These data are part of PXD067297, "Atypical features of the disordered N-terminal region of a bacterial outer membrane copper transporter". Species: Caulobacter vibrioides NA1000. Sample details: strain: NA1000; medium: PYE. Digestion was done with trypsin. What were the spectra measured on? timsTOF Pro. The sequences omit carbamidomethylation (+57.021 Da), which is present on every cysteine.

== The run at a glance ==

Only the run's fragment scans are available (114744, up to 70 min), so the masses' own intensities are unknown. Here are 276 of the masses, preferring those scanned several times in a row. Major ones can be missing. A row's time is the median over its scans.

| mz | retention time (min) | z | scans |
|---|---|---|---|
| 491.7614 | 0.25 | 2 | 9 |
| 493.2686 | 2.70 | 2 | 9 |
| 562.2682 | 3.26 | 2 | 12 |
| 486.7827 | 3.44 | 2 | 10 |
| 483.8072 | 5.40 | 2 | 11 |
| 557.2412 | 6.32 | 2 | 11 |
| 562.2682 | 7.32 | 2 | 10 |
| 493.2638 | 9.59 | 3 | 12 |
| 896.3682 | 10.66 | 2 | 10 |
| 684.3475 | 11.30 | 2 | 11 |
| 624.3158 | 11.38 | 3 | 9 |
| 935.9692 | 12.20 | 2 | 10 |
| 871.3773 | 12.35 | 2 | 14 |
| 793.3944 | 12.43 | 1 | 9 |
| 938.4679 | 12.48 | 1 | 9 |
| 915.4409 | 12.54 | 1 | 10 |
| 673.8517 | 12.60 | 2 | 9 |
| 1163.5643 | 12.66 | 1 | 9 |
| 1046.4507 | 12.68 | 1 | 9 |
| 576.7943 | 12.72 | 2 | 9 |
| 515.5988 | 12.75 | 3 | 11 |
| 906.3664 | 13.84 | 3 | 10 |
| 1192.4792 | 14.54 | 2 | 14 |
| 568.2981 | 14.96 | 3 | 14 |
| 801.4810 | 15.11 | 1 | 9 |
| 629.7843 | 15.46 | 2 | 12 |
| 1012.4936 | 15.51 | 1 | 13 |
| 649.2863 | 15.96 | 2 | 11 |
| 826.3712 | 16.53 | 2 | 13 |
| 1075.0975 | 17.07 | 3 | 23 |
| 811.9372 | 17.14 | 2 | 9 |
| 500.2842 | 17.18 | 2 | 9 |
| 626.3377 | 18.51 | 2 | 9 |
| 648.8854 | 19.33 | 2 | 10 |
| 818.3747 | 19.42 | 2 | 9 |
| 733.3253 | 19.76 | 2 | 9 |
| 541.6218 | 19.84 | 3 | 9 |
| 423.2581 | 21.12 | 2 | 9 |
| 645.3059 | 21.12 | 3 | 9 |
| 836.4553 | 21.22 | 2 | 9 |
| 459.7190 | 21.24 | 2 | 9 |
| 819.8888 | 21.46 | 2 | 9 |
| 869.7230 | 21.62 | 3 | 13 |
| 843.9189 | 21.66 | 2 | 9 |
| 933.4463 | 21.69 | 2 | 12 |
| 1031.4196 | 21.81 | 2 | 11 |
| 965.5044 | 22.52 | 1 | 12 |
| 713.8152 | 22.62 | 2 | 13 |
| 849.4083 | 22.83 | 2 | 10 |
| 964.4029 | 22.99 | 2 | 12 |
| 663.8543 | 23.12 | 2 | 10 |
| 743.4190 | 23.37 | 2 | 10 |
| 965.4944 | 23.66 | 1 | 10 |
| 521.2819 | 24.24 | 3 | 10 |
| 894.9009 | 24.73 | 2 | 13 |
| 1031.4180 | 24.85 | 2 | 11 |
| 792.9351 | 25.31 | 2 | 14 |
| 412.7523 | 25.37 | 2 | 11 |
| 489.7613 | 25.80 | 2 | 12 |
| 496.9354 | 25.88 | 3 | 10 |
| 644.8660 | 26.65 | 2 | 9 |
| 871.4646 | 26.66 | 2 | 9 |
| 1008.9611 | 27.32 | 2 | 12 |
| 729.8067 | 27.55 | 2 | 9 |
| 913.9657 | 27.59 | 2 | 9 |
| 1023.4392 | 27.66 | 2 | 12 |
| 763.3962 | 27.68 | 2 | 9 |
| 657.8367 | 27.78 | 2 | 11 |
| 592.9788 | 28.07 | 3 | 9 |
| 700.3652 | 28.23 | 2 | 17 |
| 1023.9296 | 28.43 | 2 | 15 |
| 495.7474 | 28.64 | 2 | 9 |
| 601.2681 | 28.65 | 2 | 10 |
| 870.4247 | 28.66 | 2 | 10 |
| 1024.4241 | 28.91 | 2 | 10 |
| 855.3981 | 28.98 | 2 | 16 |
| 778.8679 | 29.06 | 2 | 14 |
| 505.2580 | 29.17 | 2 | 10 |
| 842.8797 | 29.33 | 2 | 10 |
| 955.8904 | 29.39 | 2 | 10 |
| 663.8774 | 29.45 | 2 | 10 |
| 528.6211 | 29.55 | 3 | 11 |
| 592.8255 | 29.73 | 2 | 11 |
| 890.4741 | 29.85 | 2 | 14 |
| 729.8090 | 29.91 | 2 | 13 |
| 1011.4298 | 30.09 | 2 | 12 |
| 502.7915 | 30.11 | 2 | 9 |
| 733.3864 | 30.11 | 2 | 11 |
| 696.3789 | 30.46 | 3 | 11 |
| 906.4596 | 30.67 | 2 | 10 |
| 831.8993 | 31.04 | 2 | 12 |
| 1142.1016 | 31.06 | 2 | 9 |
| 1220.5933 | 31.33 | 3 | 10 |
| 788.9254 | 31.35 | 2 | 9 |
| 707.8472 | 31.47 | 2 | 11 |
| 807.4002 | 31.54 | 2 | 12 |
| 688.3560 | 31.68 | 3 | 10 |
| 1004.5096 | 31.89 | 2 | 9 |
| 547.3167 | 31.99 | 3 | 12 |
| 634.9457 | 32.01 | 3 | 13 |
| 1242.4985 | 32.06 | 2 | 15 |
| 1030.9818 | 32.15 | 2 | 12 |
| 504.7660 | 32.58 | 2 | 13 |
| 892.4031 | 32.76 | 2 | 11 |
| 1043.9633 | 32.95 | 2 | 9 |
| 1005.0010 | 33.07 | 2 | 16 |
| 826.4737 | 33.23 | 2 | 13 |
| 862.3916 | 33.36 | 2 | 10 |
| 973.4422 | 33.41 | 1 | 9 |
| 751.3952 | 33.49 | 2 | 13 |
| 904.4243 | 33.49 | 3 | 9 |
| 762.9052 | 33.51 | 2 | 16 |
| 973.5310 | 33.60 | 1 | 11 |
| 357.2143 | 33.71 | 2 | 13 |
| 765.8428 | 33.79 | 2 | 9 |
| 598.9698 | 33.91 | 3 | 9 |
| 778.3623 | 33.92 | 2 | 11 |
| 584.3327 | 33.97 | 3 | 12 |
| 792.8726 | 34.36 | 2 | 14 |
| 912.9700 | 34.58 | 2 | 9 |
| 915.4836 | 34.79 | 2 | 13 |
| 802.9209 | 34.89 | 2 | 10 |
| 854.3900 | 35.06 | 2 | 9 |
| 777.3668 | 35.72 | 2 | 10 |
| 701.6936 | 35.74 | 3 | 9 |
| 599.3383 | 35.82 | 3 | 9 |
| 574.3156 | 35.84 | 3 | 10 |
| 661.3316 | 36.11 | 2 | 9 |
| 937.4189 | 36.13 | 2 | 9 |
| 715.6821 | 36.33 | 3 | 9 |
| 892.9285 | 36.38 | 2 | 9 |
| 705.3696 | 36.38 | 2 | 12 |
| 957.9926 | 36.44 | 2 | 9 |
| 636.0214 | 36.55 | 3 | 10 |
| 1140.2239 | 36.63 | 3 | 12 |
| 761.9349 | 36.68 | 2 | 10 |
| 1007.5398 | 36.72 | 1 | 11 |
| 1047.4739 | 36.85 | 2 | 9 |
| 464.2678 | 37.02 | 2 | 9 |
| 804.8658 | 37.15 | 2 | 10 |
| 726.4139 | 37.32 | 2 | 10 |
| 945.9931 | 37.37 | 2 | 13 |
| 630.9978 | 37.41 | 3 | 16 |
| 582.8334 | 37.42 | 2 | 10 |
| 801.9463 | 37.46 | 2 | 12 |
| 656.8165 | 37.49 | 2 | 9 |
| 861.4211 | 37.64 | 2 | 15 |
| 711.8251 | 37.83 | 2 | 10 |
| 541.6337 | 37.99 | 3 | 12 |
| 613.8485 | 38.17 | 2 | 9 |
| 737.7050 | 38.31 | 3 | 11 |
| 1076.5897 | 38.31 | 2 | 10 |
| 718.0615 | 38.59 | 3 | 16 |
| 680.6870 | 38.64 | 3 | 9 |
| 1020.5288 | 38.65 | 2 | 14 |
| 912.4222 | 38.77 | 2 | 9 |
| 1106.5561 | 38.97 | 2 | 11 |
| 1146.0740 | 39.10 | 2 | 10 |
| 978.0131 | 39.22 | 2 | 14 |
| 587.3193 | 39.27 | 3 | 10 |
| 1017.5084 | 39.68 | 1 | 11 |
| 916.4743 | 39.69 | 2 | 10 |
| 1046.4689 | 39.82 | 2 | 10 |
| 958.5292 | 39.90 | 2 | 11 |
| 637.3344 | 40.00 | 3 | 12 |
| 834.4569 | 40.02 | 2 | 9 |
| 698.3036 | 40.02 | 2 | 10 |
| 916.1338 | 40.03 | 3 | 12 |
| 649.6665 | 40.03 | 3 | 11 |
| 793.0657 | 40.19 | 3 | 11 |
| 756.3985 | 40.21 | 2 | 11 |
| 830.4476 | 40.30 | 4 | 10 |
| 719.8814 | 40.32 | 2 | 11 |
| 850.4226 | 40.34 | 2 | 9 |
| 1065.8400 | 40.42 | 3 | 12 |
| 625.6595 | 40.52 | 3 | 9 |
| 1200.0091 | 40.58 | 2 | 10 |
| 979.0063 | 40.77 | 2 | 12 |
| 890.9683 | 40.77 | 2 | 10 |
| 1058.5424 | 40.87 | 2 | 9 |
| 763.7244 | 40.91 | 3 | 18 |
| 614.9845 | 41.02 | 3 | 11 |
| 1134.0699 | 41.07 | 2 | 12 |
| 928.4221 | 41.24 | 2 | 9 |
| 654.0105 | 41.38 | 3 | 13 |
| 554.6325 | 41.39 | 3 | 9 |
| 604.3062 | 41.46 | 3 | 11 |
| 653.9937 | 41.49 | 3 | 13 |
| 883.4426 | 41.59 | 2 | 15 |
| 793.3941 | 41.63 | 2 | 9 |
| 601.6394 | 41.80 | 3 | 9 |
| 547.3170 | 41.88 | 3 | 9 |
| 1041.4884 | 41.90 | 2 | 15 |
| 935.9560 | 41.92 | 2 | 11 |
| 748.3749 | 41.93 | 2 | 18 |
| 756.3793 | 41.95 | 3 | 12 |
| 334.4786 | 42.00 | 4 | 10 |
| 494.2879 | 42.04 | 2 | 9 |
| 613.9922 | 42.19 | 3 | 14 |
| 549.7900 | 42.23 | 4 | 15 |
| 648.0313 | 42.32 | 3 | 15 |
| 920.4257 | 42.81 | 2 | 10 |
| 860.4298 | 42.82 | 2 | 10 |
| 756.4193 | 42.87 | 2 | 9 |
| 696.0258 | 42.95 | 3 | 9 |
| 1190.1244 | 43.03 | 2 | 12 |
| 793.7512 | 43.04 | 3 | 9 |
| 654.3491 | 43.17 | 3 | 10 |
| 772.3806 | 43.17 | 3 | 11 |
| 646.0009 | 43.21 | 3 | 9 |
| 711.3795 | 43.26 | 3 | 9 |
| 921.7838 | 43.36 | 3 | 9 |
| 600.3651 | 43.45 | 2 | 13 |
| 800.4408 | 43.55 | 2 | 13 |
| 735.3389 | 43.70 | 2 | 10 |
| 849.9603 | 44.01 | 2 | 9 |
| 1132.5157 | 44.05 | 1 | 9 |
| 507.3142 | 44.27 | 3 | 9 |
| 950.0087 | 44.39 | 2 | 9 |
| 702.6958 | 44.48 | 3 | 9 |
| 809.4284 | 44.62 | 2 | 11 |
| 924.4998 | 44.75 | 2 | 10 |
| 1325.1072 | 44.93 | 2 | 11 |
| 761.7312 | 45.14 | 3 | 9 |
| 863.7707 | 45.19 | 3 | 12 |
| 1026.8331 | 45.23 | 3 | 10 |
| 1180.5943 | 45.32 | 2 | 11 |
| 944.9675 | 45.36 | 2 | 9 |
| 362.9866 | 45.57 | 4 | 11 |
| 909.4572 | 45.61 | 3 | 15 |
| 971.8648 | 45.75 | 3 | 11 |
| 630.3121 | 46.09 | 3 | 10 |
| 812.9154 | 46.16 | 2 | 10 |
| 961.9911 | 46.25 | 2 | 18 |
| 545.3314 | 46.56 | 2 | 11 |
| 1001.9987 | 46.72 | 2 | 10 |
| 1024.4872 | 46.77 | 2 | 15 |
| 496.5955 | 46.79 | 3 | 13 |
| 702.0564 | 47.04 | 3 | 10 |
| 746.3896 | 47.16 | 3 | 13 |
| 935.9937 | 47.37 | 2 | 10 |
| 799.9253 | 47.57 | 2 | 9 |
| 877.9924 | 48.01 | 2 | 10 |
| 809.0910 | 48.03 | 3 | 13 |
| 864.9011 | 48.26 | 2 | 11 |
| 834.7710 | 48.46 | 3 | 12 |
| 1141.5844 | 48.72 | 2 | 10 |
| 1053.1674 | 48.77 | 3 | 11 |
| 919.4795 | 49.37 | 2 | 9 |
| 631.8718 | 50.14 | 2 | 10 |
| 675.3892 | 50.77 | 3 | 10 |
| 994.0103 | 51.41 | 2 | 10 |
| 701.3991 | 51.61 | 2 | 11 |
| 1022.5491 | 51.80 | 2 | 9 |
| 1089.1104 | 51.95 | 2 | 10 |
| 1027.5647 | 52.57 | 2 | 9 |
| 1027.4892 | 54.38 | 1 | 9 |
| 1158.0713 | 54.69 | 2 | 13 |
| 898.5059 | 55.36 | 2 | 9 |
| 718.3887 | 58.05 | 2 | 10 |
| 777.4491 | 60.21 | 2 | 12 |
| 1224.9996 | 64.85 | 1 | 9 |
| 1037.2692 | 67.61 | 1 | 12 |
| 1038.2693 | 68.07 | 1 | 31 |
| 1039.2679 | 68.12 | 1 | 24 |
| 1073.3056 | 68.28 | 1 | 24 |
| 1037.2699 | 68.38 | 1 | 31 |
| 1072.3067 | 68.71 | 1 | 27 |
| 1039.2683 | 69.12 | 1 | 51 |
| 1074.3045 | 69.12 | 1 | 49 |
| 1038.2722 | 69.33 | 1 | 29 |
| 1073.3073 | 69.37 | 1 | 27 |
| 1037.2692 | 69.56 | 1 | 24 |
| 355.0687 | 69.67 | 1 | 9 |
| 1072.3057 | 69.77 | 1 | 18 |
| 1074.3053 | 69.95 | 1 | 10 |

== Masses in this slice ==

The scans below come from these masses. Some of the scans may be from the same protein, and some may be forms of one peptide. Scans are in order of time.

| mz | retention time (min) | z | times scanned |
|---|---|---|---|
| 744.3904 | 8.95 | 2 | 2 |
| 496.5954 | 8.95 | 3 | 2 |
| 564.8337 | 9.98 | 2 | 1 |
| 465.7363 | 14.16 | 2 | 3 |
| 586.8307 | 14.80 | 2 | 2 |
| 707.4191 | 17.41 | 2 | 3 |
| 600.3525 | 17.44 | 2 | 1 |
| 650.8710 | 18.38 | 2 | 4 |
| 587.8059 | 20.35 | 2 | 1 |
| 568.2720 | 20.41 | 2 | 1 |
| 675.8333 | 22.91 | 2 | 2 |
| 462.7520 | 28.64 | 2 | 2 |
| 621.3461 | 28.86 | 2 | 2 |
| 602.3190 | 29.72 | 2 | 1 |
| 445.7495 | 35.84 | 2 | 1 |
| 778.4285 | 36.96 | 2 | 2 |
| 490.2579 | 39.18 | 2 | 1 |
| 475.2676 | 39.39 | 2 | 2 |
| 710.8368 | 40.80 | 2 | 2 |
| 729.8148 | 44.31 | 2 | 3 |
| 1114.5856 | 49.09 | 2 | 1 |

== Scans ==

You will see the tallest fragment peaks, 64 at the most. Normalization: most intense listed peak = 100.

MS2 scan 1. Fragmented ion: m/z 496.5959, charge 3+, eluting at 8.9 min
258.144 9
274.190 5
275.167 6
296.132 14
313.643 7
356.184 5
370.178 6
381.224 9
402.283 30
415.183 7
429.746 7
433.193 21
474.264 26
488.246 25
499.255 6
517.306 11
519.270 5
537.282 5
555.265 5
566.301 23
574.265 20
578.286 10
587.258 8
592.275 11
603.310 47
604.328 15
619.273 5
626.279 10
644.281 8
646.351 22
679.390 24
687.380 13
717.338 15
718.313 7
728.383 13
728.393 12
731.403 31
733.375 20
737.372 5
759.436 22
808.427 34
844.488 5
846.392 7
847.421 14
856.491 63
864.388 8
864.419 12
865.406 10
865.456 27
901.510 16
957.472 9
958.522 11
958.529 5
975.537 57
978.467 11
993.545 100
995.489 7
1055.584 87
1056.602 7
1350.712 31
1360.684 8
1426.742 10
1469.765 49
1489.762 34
ID: HTGHPGGIKETTPR (confidence 0.99)
Source protein: Large ribosomal subunit protein uL13 (rplM, A0A0H3C7X8)
Ions assigned:
- y4, 474.264
- y5, 603.310
- y6, 731.403
- y7, 844.488
- y8, 901.510
- y9, 958.529
- y10, 1055.584
- y13, 1350.712
- b3, 296.132
- b4, 433.193
- b7, 644.281
- b4-H2O, 415.183
- b7-H2O, 626.279
- b7-H2O²⁺, 313.643
Likely also present: GQELNAHPK, charge 2, m/z 497.26; its peaks: y3 381.224, y5 566.301, y6 679.390, y7 808.427

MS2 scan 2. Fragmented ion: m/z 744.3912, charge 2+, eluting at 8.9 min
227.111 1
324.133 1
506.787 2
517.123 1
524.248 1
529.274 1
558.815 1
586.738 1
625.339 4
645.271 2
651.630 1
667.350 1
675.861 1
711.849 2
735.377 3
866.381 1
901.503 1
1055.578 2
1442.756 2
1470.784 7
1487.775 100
ID: HTGHPGGIKETTPR (confidence 0.90)
Source protein: Large ribosomal subunit protein uL13 (rplM, A0A0H3C7X8)
Ions assigned:
- y8, 901.503
- y10, 1055.578
- y12²⁺, 625.339
- y13²⁺, 675.861
- y13-NH3²⁺, 667.350
- precursor-H2O²⁺, 735.377
- precursor, 1487.775

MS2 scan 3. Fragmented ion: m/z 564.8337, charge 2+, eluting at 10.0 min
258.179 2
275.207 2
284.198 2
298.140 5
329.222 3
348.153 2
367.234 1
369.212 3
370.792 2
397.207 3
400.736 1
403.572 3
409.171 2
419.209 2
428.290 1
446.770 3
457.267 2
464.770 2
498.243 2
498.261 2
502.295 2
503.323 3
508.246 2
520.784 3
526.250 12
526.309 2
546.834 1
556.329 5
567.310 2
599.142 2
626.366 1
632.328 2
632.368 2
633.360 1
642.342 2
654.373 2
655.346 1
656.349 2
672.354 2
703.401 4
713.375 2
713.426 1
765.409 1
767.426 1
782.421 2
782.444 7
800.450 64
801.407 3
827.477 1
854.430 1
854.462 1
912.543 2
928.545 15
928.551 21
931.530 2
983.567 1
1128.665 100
ID: SLKPAEVEKK (confidence 0.99)
Source protein: Large ribosomal subunit protein uL13 (rplM, A0A0H3C7X8)
Ions assigned:
- y2, 275.207
- y4, 503.323
- y5, 632.368
- y6, 703.401
- y7, 800.450
- y7²⁺, 400.736
- y8, 928.545
- y8²⁺, 464.770
- b3, 329.222
- b8, 854.462
- y2-NH3, 258.179
- y7-H2O, 782.444
- precursor-NH3²⁺, 556.329
- precursor, 1128.665
- int(PAE), 298.140
- int(PAEV), 397.207
- int(PAEVE), 526.250

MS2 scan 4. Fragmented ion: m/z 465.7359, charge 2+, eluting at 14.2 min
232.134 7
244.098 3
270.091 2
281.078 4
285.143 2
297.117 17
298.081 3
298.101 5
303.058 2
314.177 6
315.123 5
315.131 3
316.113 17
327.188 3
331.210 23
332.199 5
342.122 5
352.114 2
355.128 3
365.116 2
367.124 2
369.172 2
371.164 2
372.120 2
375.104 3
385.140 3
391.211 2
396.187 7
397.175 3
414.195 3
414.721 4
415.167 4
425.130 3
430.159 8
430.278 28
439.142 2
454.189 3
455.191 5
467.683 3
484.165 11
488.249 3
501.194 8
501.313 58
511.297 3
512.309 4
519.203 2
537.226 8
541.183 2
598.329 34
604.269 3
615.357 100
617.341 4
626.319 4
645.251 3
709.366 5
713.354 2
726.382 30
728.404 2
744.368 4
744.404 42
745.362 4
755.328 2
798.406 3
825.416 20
ID: DAENAVVGR (confidence 0.99)
Source protein: Large ribosomal subunit protein uL13 (rplM, A0A0H3C7X8)
Ions assigned:
- y3, 331.210
- y4, 430.278
- y5, 501.313
- y6, 615.357
- y7, 744.404
- b3, 316.113
- b4, 430.159
- b5, 501.194
- y3-NH3, 314.177
- y6-NH3, 598.329
- y7-H2O, 726.382
- y8-NH3, 798.406
- b3-H2O, 298.101
- b5-NH3, 484.165
- int(AEN-H2O), 297.117
- int(AEN), 315.131
- int(ENAV), 414.195

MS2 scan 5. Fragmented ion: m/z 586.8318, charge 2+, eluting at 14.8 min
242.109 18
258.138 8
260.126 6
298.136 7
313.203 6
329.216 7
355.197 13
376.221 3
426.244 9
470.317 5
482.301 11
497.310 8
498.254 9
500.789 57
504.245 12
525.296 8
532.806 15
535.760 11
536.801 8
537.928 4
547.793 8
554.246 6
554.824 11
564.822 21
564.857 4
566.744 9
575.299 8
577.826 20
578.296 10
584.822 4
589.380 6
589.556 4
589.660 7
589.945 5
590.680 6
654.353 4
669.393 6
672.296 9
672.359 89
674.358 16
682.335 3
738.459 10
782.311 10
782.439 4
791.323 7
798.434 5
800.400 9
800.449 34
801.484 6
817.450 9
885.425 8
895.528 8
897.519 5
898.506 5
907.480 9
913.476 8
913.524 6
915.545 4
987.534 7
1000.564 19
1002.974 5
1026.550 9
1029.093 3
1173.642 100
ID: TASLKPAEVEK (confidence 0.99)
Source protein: Large ribosomal subunit protein uL13 (rplM, A0A0H3C7X8)
Ions assigned:
- y5, 575.299
- y6, 672.359
- y7, 800.449
- y8, 913.524
- y9, 1000.564
- y9²⁺, 500.789
- b3, 260.126
- b7, 669.393
- b8, 798.434
- b9, 897.519
- b10, 1026.550
- y6-H2O, 654.353
- y7-H2O, 782.439
- y8-H2O, 895.528
- b3-H2O, 242.109
- b4-H2O, 355.197
- precursor-H2O²⁺, 577.826
- int(SLK), 329.216

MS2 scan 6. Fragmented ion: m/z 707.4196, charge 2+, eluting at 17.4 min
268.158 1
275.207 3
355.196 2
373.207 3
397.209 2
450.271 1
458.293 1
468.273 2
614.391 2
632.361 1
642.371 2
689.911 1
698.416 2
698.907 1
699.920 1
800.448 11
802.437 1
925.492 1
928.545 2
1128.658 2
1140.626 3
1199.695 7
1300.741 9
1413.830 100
Relative to scan 3, the neutral mass is about 285.17 Da heavier. Shared peaks include that scan's y2, y5, y7 and y8. Moved by the same mass: that scan's b3 to 614.391 (b6 here).
ID: ITASLKPAEVEKK (confidence 0.99)
Source protein: Large ribosomal subunit protein uL13 (rplM, A0A0H3C7X8)
Ions assigned:
- y2, 275.207
- y5, 632.361
- y7, 800.448
- y8, 928.545
- y10, 1128.658
- y11, 1199.695
- y12, 1300.741
- b4, 373.207
- b6, 614.391
- b4-H2O, 355.196
- precursor-H2O²⁺, 698.416
- precursor-NH3²⁺, 698.907
- precursor, 1413.830
- int(PAEV), 397.209

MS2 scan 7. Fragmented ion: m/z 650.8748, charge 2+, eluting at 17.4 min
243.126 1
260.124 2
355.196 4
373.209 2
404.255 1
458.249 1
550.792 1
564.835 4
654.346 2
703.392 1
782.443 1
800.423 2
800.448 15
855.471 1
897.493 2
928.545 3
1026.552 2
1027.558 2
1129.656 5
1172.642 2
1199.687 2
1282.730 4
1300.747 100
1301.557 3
Against scan 6, the neutral mass is about 113.09 Da lighter. Recurring here: that scan's y7, y8 and y11. Moved by the same mass: that scan's b4 to 260.124 (b3 here).
ID: TASLKPAEVEKK (confidence 0.99)
Source protein: Large ribosomal subunit protein uL13 (rplM, A0A0H3C7X8)
Ions assigned:
- y3, 404.255
- y6, 703.392
- y7, 800.448
- y8, 928.545
- y10²⁺, 564.835
- y11, 1199.687
- b3, 260.124
- b4, 373.209
- b9, 897.493
- b10, 1026.552
- y7-H2O, 782.443
- b4-H2O, 355.196
- precursor, 1300.747
- int(PAEVEK), 654.346
- b10+i, 1027.558

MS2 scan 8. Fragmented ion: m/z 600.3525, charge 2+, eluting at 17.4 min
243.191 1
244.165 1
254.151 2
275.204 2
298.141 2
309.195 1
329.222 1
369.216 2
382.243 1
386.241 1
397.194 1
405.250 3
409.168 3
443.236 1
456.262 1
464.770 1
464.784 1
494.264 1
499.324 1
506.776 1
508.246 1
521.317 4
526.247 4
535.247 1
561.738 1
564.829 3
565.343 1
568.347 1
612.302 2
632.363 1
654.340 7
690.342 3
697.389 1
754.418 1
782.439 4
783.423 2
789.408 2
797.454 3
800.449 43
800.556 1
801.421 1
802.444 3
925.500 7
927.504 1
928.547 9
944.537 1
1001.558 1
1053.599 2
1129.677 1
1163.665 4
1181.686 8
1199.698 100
Relative to scan 3, this peptide measures about 71.04 Da heavier. The peaks in common include scan 3's y2, y5, y7, y8 and y8²⁺. Shifted by that mass: that scan's b8 to 925.500 (b9 here).
ID: ASLKPAEVEKK (confidence 0.99)
Source protein: Large ribosomal subunit protein uL13 (rplM, A0A0H3C7X8)
Ions assigned:
- y2, 275.204
- y5, 632.363
- y7, 800.449
- y8, 928.547
- y8²⁺, 464.770
- y9²⁺, 521.317
- y10²⁺, 564.829
- b6, 568.347
- b7, 697.389
- b9, 925.500
- b10, 1053.599
- y3-H2O, 386.241
- y7-H2O, 782.439
- y7-NH3, 783.423
- y8-NH3²⁺, 456.262
- b3-H2O, 254.151
- b4-H2O, 382.243
- a3, 244.165
- precursor, 1199.698
- int(PAE), 298.141

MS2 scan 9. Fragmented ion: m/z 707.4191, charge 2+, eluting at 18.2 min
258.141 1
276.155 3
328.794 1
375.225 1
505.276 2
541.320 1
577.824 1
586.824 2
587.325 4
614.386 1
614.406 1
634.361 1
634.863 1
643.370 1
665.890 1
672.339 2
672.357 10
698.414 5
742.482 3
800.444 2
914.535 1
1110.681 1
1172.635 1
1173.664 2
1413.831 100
ID: KITASLKPAEVEK (confidence 0.99)
Source protein: Large ribosomal subunit protein uL13 (rplM, A0A0H3C7X8)
Ions assigned:
- y2, 276.155
- y3, 375.225
- y6, 672.357
- y7, 800.444
- y11, 1172.635
- y11²⁺, 586.824
- y12²⁺, 643.370
- b6, 614.386
- b7, 742.482
- b12²⁺, 634.361
- y2-H2O, 258.141
- y11-H2O²⁺, 577.824
- y12-NH3²⁺, 634.863
- precursor-H2O²⁺, 698.414
- precursor, 1413.831

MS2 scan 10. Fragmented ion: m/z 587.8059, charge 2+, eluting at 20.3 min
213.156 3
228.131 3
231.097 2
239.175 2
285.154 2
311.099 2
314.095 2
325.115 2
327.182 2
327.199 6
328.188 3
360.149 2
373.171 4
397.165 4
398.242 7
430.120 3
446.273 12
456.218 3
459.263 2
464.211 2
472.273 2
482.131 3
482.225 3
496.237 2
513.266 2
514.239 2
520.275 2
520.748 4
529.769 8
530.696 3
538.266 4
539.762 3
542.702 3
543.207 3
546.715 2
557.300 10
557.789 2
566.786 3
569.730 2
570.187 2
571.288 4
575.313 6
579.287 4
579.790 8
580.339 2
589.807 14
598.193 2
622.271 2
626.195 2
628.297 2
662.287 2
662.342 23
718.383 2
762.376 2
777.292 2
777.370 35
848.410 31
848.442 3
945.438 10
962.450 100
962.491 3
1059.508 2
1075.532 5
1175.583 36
ID: VLNADSESIAR (confidence 0.99)
Source protein: Lysophospholipase L2 (CCNA_02336, A0A0H3CAE8)
Ions assigned:
- y4, 446.273
- y5, 575.313
- y6, 662.342
- y7, 777.370
- y8, 848.410
- y9, 962.450
- y10, 1075.532
- y10²⁺, 538.266
- b2, 213.156
- b3, 327.199
- b4, 398.242
- b5, 513.266
- y5-H2O, 557.300
- y9-NH3, 945.438
- y10-NH3²⁺, 529.769
- b5-NH3, 496.237
- precursor-NH3²⁺, 579.287
- int(LN), 228.131

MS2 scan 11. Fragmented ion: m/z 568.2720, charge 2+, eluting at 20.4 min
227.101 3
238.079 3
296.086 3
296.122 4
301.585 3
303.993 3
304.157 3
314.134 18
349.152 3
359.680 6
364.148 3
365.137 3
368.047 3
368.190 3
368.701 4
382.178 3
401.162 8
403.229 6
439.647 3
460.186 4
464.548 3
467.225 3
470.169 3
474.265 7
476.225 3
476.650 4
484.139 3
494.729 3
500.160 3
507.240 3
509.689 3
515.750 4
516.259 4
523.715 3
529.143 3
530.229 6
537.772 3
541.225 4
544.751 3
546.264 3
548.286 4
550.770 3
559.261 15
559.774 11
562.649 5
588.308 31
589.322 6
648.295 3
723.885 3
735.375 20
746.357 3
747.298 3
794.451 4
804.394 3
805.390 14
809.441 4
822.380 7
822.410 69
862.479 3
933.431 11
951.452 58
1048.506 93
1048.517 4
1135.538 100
ID: SPESFNAVER (confidence 0.99)
Source protein: HipA-family phosphatidylinositol 3/4-kinase (CCNA_02858, A0A0H3CA56)
Ions assigned:
- y2, 304.157
- y3, 403.229
- y4, 474.265
- y5, 588.308
- y6, 735.375
- y6²⁺, 368.190
- y7, 822.410
- y8, 951.452
- y8²⁺, 476.225
- y9, 1048.506
- b3, 314.134
- b4, 401.162
- y6-NH3²⁺, 359.680
- y7-H2O, 804.394
- y7-NH3, 805.390
- y8-H2O, 933.431
- y8-H2O²⁺, 467.225
- y9-H2O²⁺, 515.750
- b3-H2O, 296.122
- b5-H2O, 530.229
- precursor-H2O²⁺, 559.261
- precursor, 1135.538
- int(PE), 227.101
- int(SFN), 349.152
- int(ESF), 364.148

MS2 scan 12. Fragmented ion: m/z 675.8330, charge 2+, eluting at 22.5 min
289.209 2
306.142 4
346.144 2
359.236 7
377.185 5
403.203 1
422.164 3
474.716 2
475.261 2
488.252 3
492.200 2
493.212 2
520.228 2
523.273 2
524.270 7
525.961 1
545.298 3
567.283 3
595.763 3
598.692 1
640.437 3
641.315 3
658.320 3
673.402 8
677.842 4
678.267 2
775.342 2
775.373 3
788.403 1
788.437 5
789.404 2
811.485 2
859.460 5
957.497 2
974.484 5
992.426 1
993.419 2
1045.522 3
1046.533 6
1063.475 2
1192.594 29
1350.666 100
ID: ASFADADKADALR (confidence 0.99)
Source protein: HipA-family phosphatidylinositol 3/4-kinase (CCNA_02858, A0A0H3CA56)
Ions assigned:
- y3, 359.236
- y5, 545.298
- y6, 673.402
- y7, 788.437
- y8, 859.460
- y9, 974.484
- y10, 1045.522
- y10²⁺, 523.273
- y11, 1192.594
- b3, 306.142
- b4, 377.185
- b5, 492.200
- b7, 678.267
- b10, 992.426
- b11, 1063.475
- precursor, 1350.666

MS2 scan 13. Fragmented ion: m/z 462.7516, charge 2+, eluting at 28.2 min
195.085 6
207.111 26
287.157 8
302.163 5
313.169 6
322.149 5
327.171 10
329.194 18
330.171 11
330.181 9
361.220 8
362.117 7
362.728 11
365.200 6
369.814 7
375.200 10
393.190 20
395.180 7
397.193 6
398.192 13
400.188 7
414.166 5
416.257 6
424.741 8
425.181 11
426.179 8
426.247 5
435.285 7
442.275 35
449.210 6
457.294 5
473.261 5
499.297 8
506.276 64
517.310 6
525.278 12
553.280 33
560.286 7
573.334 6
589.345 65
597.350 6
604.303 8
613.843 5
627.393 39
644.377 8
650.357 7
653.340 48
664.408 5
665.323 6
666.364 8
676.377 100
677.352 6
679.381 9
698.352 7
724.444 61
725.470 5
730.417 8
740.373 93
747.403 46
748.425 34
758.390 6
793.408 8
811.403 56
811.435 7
ID: LASFIAM(+15.99)R (confidence 0.99)
Source protein: Large ribosomal subunit protein uL13 (rplM, A0A0H3C7X8)
Ions assigned:
- y2, 322.149
- y3, 393.190
- y4, 506.276
- y5, 653.340
- y5²⁺, 327.171
- y6, 740.373
- y7, 811.403
- y4-CH4SO, 442.275
- y5-CH4SO, 589.345
- y6-CH4SO, 676.377
- y7-H2O, 793.408

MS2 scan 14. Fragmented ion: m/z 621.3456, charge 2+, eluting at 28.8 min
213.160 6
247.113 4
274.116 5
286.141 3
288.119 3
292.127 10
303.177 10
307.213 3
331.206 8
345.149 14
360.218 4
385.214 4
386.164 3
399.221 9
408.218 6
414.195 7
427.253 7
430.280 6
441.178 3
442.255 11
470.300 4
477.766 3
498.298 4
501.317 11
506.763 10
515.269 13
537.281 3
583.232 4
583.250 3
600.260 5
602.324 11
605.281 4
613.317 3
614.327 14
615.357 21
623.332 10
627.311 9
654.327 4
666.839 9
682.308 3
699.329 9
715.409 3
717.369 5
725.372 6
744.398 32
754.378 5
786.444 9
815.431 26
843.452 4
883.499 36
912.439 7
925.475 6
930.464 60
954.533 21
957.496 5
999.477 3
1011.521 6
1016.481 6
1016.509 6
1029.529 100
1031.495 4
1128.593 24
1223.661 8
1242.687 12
Against scan 4, this peptide measures about 311.22 Da heavier. Shared peaks include that scan's y3, y4, y5, y6 and y7.
ID: IVVDAENAVVGR (confidence 0.99)
Source protein: Large ribosomal subunit protein uL13 (rplM, A0A0H3C7X8)
Ions assigned:
- y3, 331.206
- y4, 430.280
- y5, 501.317
- y6, 615.357
- y7, 744.398
- y8, 815.431
- y8²⁺, 408.218
- y9, 930.464
- y10, 1029.529
- y10²⁺, 515.269
- y11, 1128.593
- b2, 213.160
- b4, 427.253
- b5, 498.298
- y8-H2O²⁺, 399.221
- y9-H2O, 912.439
- y10-H2O, 1011.521
- y10-NH3²⁺, 506.763
- a5, 470.300
- int(VDA), 286.141
- int(AENA), 386.164
- int(ENAV), 414.195

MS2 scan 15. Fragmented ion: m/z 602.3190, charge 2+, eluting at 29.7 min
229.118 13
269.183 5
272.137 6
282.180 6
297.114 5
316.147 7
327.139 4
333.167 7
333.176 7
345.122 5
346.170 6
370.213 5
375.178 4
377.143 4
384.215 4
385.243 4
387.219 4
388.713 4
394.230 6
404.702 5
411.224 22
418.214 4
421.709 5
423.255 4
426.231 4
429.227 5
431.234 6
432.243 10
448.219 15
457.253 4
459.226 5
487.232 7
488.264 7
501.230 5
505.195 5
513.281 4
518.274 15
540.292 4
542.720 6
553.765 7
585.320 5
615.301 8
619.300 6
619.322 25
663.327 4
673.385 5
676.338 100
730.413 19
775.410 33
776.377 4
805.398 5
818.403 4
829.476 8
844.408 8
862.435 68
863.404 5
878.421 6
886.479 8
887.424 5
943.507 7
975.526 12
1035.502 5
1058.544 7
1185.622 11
ID: DILSVGTSAGGAR (confidence 0.99)
Source protein: HipA-family phosphatidylinositol 3/4-kinase (CCNA_02858, A0A0H3CA56)
Ions assigned:
- y5, 431.234
- y6, 518.274
- y7, 619.322
- y8, 676.338
- y9, 775.410
- y10, 862.435
- y11, 975.526
- y11²⁺, 488.264
- b2, 229.118
- b4, 429.227
- b6, 585.320
- b4-H2O, 411.224

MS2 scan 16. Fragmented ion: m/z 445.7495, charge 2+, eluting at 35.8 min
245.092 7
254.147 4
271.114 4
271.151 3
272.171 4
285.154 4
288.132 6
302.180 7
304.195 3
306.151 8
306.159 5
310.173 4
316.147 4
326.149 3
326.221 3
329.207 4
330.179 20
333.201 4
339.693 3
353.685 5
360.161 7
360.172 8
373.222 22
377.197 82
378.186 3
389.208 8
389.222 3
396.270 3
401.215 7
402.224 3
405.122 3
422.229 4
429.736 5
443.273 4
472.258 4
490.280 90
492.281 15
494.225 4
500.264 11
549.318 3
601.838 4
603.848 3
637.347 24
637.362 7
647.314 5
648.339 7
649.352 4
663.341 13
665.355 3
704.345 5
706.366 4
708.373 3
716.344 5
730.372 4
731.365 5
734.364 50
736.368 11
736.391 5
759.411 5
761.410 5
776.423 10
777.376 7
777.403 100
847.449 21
ID: LAS(-18.01)FIAMR (confidence 0.90)
Source protein: Large ribosomal subunit protein uL13 (rplM, A0A0H3C7X8)
Ions assigned:
- y2, 306.159
- y3, 377.197
- y4, 490.280
- y5, 637.347
- y6, 706.366
- y6²⁺, 353.685
- y7, 777.403
- y7²⁺, 389.208
- b3, 254.147
- b4, 401.215
- y3-NH3, 360.172
- y7-H2O, 759.411
- a4, 373.222
- int(AS(-18.01)F), 288.132
- int(S(-18.01)FI), 330.179

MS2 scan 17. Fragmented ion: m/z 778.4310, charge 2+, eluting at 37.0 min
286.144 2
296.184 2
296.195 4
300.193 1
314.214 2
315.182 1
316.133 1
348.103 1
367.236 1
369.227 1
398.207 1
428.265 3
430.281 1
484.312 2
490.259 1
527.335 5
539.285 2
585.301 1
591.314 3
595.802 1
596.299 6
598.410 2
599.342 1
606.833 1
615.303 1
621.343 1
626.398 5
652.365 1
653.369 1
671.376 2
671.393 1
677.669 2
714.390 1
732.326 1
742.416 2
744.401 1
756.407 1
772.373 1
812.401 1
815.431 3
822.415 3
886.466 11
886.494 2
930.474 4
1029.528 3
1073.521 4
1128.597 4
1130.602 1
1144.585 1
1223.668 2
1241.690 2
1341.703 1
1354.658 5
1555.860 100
Against scan 14, this peptide measures about 314.17 Da heavier. Recurring here: scan 14's y4, y7, y8, y9, y10 and y11. Moved by the same mass: scan 14's b2 to 527.335 (b4 here).
ID: KWIVVDAENAVVGR (confidence 0.99)
Source protein: Large ribosomal subunit protein uL13 (rplM, A0A0H3C7X8)
Ions assigned:
- y4, 430.281
- y7, 744.401
- y8, 815.431
- y9, 930.474
- y10, 1029.528
- y11, 1128.597
- y12, 1241.690
- y12²⁺, 621.343
- y13²⁺, 714.390
- b2, 315.182
- b3, 428.265
- b4, 527.335
- b5, 626.398
- y12-H2O, 1223.668
- a5, 598.410
- precursor, 1555.860
Likely also present: ITVVADAPPTPAEFK, charge 2, m/z 778.43; its peaks: b5 484.312, y5 591.314, b6 599.342, y8 886.466, y13 1341.703

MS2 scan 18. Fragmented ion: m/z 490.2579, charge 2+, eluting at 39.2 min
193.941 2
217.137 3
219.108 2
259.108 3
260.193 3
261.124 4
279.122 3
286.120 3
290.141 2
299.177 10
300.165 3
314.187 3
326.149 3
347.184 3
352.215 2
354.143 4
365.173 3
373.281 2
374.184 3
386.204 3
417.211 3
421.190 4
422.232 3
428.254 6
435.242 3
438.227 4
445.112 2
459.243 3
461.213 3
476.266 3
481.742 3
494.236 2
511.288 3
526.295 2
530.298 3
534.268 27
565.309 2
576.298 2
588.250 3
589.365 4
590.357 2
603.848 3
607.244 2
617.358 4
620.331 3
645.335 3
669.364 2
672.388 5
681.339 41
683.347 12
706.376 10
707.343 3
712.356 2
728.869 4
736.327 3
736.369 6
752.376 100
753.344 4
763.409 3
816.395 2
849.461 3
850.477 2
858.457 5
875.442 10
ID: NIAFLMDR (confidence 0.98)
Source protein: HipA-family phosphatidylinositol 3/4-kinase (CCNA_02858, A0A0H3CA56)
Ions assigned:
- y2, 290.141
- y3, 421.190
- y4, 534.268
- y5, 681.339
- y6, 752.376
- b3, 299.177
- precursor-NH3²⁺, 481.742

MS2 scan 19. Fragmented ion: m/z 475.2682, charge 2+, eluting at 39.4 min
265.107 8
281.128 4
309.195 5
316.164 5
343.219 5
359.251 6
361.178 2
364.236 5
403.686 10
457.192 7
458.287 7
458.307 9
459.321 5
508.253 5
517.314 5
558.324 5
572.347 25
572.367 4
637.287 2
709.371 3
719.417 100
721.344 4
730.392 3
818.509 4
ID: MVFNVLAR (confidence 0.90)
Source protein: HipA-family phosphatidylinositol 3/4-kinase (CCNA_02858, A0A0H3CA56)
Ions assigned:
- y4, 458.307
- y5, 572.347
- y6, 719.417

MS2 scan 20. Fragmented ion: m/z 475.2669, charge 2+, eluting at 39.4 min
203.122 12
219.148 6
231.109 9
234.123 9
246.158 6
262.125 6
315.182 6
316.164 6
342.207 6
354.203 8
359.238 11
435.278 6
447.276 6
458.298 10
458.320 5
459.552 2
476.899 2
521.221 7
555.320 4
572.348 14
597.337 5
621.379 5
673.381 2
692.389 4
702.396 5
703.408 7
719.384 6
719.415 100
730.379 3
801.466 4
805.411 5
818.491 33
ID: MVFNVLAR (confidence 0.99)
Source protein: HipA-family phosphatidylinositol 3/4-kinase (CCNA_02858, A0A0H3CA56)
Ions assigned:
- y2, 246.158
- y3, 359.238
- y5, 572.348
- y6, 719.415
- y7, 818.491
- y5-NH3, 555.320
- y6-NH3, 702.396
- a2, 203.122

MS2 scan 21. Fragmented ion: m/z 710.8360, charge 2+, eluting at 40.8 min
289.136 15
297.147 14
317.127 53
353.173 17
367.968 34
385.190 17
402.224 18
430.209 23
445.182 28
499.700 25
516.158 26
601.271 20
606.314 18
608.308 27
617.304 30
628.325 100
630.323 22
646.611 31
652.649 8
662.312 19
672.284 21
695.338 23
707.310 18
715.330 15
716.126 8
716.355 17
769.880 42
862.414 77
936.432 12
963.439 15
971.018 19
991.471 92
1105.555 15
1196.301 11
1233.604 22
ID: GMGALEFSPMAGPR (confidence 0.90)
Source protein: HipA-family phosphatidylinositol 3/4-kinase (CCNA_02858, A0A0H3CA56)
Ions assigned:
- y6, 628.325
- y8, 862.414
- y9, 991.471
- b4, 317.127
- b5, 430.209

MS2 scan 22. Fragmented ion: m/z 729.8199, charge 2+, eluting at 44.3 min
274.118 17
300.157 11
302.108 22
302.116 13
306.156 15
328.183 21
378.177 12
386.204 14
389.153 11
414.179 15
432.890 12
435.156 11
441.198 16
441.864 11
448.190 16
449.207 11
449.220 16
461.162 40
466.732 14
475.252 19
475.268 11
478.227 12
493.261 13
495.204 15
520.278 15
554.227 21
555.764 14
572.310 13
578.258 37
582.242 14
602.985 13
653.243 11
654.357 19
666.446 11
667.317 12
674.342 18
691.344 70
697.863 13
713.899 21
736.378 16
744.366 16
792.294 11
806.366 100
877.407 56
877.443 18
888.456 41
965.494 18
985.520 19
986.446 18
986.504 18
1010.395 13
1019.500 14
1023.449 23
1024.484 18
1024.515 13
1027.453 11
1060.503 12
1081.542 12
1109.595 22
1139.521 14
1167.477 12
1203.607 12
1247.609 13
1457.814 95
ID: DGFDFADLEACAK (confidence 0.90)
Source protein: HipA-family phosphatidylinositol 3/4-kinase (CCNA_02858, A0A0H3CA56)
Ions assigned:
- y3, 378.177
- y4, 449.220
- y5, 578.258
- y6, 691.344
- y7, 806.366
- y8, 877.407
- y9, 1024.484
- y10, 1139.521
- b4, 435.156
- b9, 1010.395
- b3-H2O, 302.116
- int(ADL), 300.157

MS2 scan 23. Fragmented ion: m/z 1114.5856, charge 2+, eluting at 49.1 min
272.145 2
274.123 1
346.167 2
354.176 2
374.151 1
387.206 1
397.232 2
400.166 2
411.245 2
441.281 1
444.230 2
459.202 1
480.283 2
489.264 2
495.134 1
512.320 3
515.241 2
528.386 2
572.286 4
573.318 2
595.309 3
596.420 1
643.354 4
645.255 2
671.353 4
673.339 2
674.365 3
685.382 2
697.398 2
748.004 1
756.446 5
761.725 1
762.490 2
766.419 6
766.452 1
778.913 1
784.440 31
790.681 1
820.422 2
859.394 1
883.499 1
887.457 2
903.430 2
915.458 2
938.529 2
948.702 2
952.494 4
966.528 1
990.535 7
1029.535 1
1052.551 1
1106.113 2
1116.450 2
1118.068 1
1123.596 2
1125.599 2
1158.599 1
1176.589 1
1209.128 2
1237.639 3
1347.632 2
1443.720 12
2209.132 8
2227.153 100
ID: not identified
Seems to contain ions of: VGGLACILPGNANPGAGLDAYVK, charge 2, m/z 1114.08; its peaks: y4 480.283, y5 595.309, b7 671.353, b8 784.440, b11 1052.551, b12 1123.596, b13 1237.639, y15 1443.720

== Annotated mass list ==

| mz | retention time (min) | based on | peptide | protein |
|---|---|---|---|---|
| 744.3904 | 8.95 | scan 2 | HTGHPGGIKETTPR | rplM |
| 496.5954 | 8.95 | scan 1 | HTGHPGGIKETTPR | rplM |
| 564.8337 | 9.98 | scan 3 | SLKPAEVEKK | rplM |
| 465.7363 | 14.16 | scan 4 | DAENAVVGR | rplM |
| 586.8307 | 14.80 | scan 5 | TASLKPAEVEK | rplM |
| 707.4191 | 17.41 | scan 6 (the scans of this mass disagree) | ITASLKPAEVEKK | rplM |
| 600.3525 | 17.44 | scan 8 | ASLKPAEVEKK | rplM |
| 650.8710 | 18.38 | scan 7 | TASLKPAEVEKK | rplM |
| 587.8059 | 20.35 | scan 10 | VLNADSESIAR | Lysophospholipase L2 (A0A0H3CAE8) |
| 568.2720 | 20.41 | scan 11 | SPESFNAVER | HipA-family phosphatidylinositol 3/4-kinase (A0A0H3CA56) |
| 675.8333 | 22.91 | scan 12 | ASFADADKADALR | HipA-family phosphatidylinositol 3/4-kinase (A0A0H3CA56) |
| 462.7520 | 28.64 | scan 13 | LASFIAM(+15.99)R | rplM |
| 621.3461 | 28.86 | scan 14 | IVVDAENAVVGR | rplM |
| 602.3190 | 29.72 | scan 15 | DILSVGTSAGGAR | HipA-family phosphatidylinositol 3/4-kinase (A0A0H3CA56) |
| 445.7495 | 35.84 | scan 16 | LAS(-18.01)FIAMR | rplM |
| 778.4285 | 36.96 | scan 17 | KWIVVDAENAVVGR | rplM |
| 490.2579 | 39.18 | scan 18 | NIAFLMDR | HipA-family phosphatidylinositol 3/4-kinase (A0A0H3CA56) |
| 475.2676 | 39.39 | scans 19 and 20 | MVFNVLAR | HipA-family phosphatidylinositol 3/4-kinase (A0A0H3CA56) |
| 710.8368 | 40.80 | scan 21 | GMGALEFSPMAGPR | HipA-family phosphatidylinositol 3/4-kinase (A0A0H3CA56) |
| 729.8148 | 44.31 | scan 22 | DGFDFADLEACAK | HipA-family phosphatidylinositol 3/4-kinase (A0A0H3CA56) |
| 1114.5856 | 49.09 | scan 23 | unknown | - |

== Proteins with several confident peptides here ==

- Scans 1, 2, 3, 4, 5, 6, 7, 8, 9, 13, 14, 16 and 17: 11 peptides of Large ribosomal subunit protein uL13 (rplM, A0A0H3C7X8). These scans cover residues 3-37 and 79-92 of its 157 residues.
- Scans 11, 12, 15, 18, 19, 20, 21 and 22: 7 peptides of HipA-family phosphatidylinositol 3/4-kinase (CCNA_02858, A0A0H3CA56). These scans cover residues 93-102, 110-123, 151-176, 316-323, 331-338 and 373-385 of its 435 residues.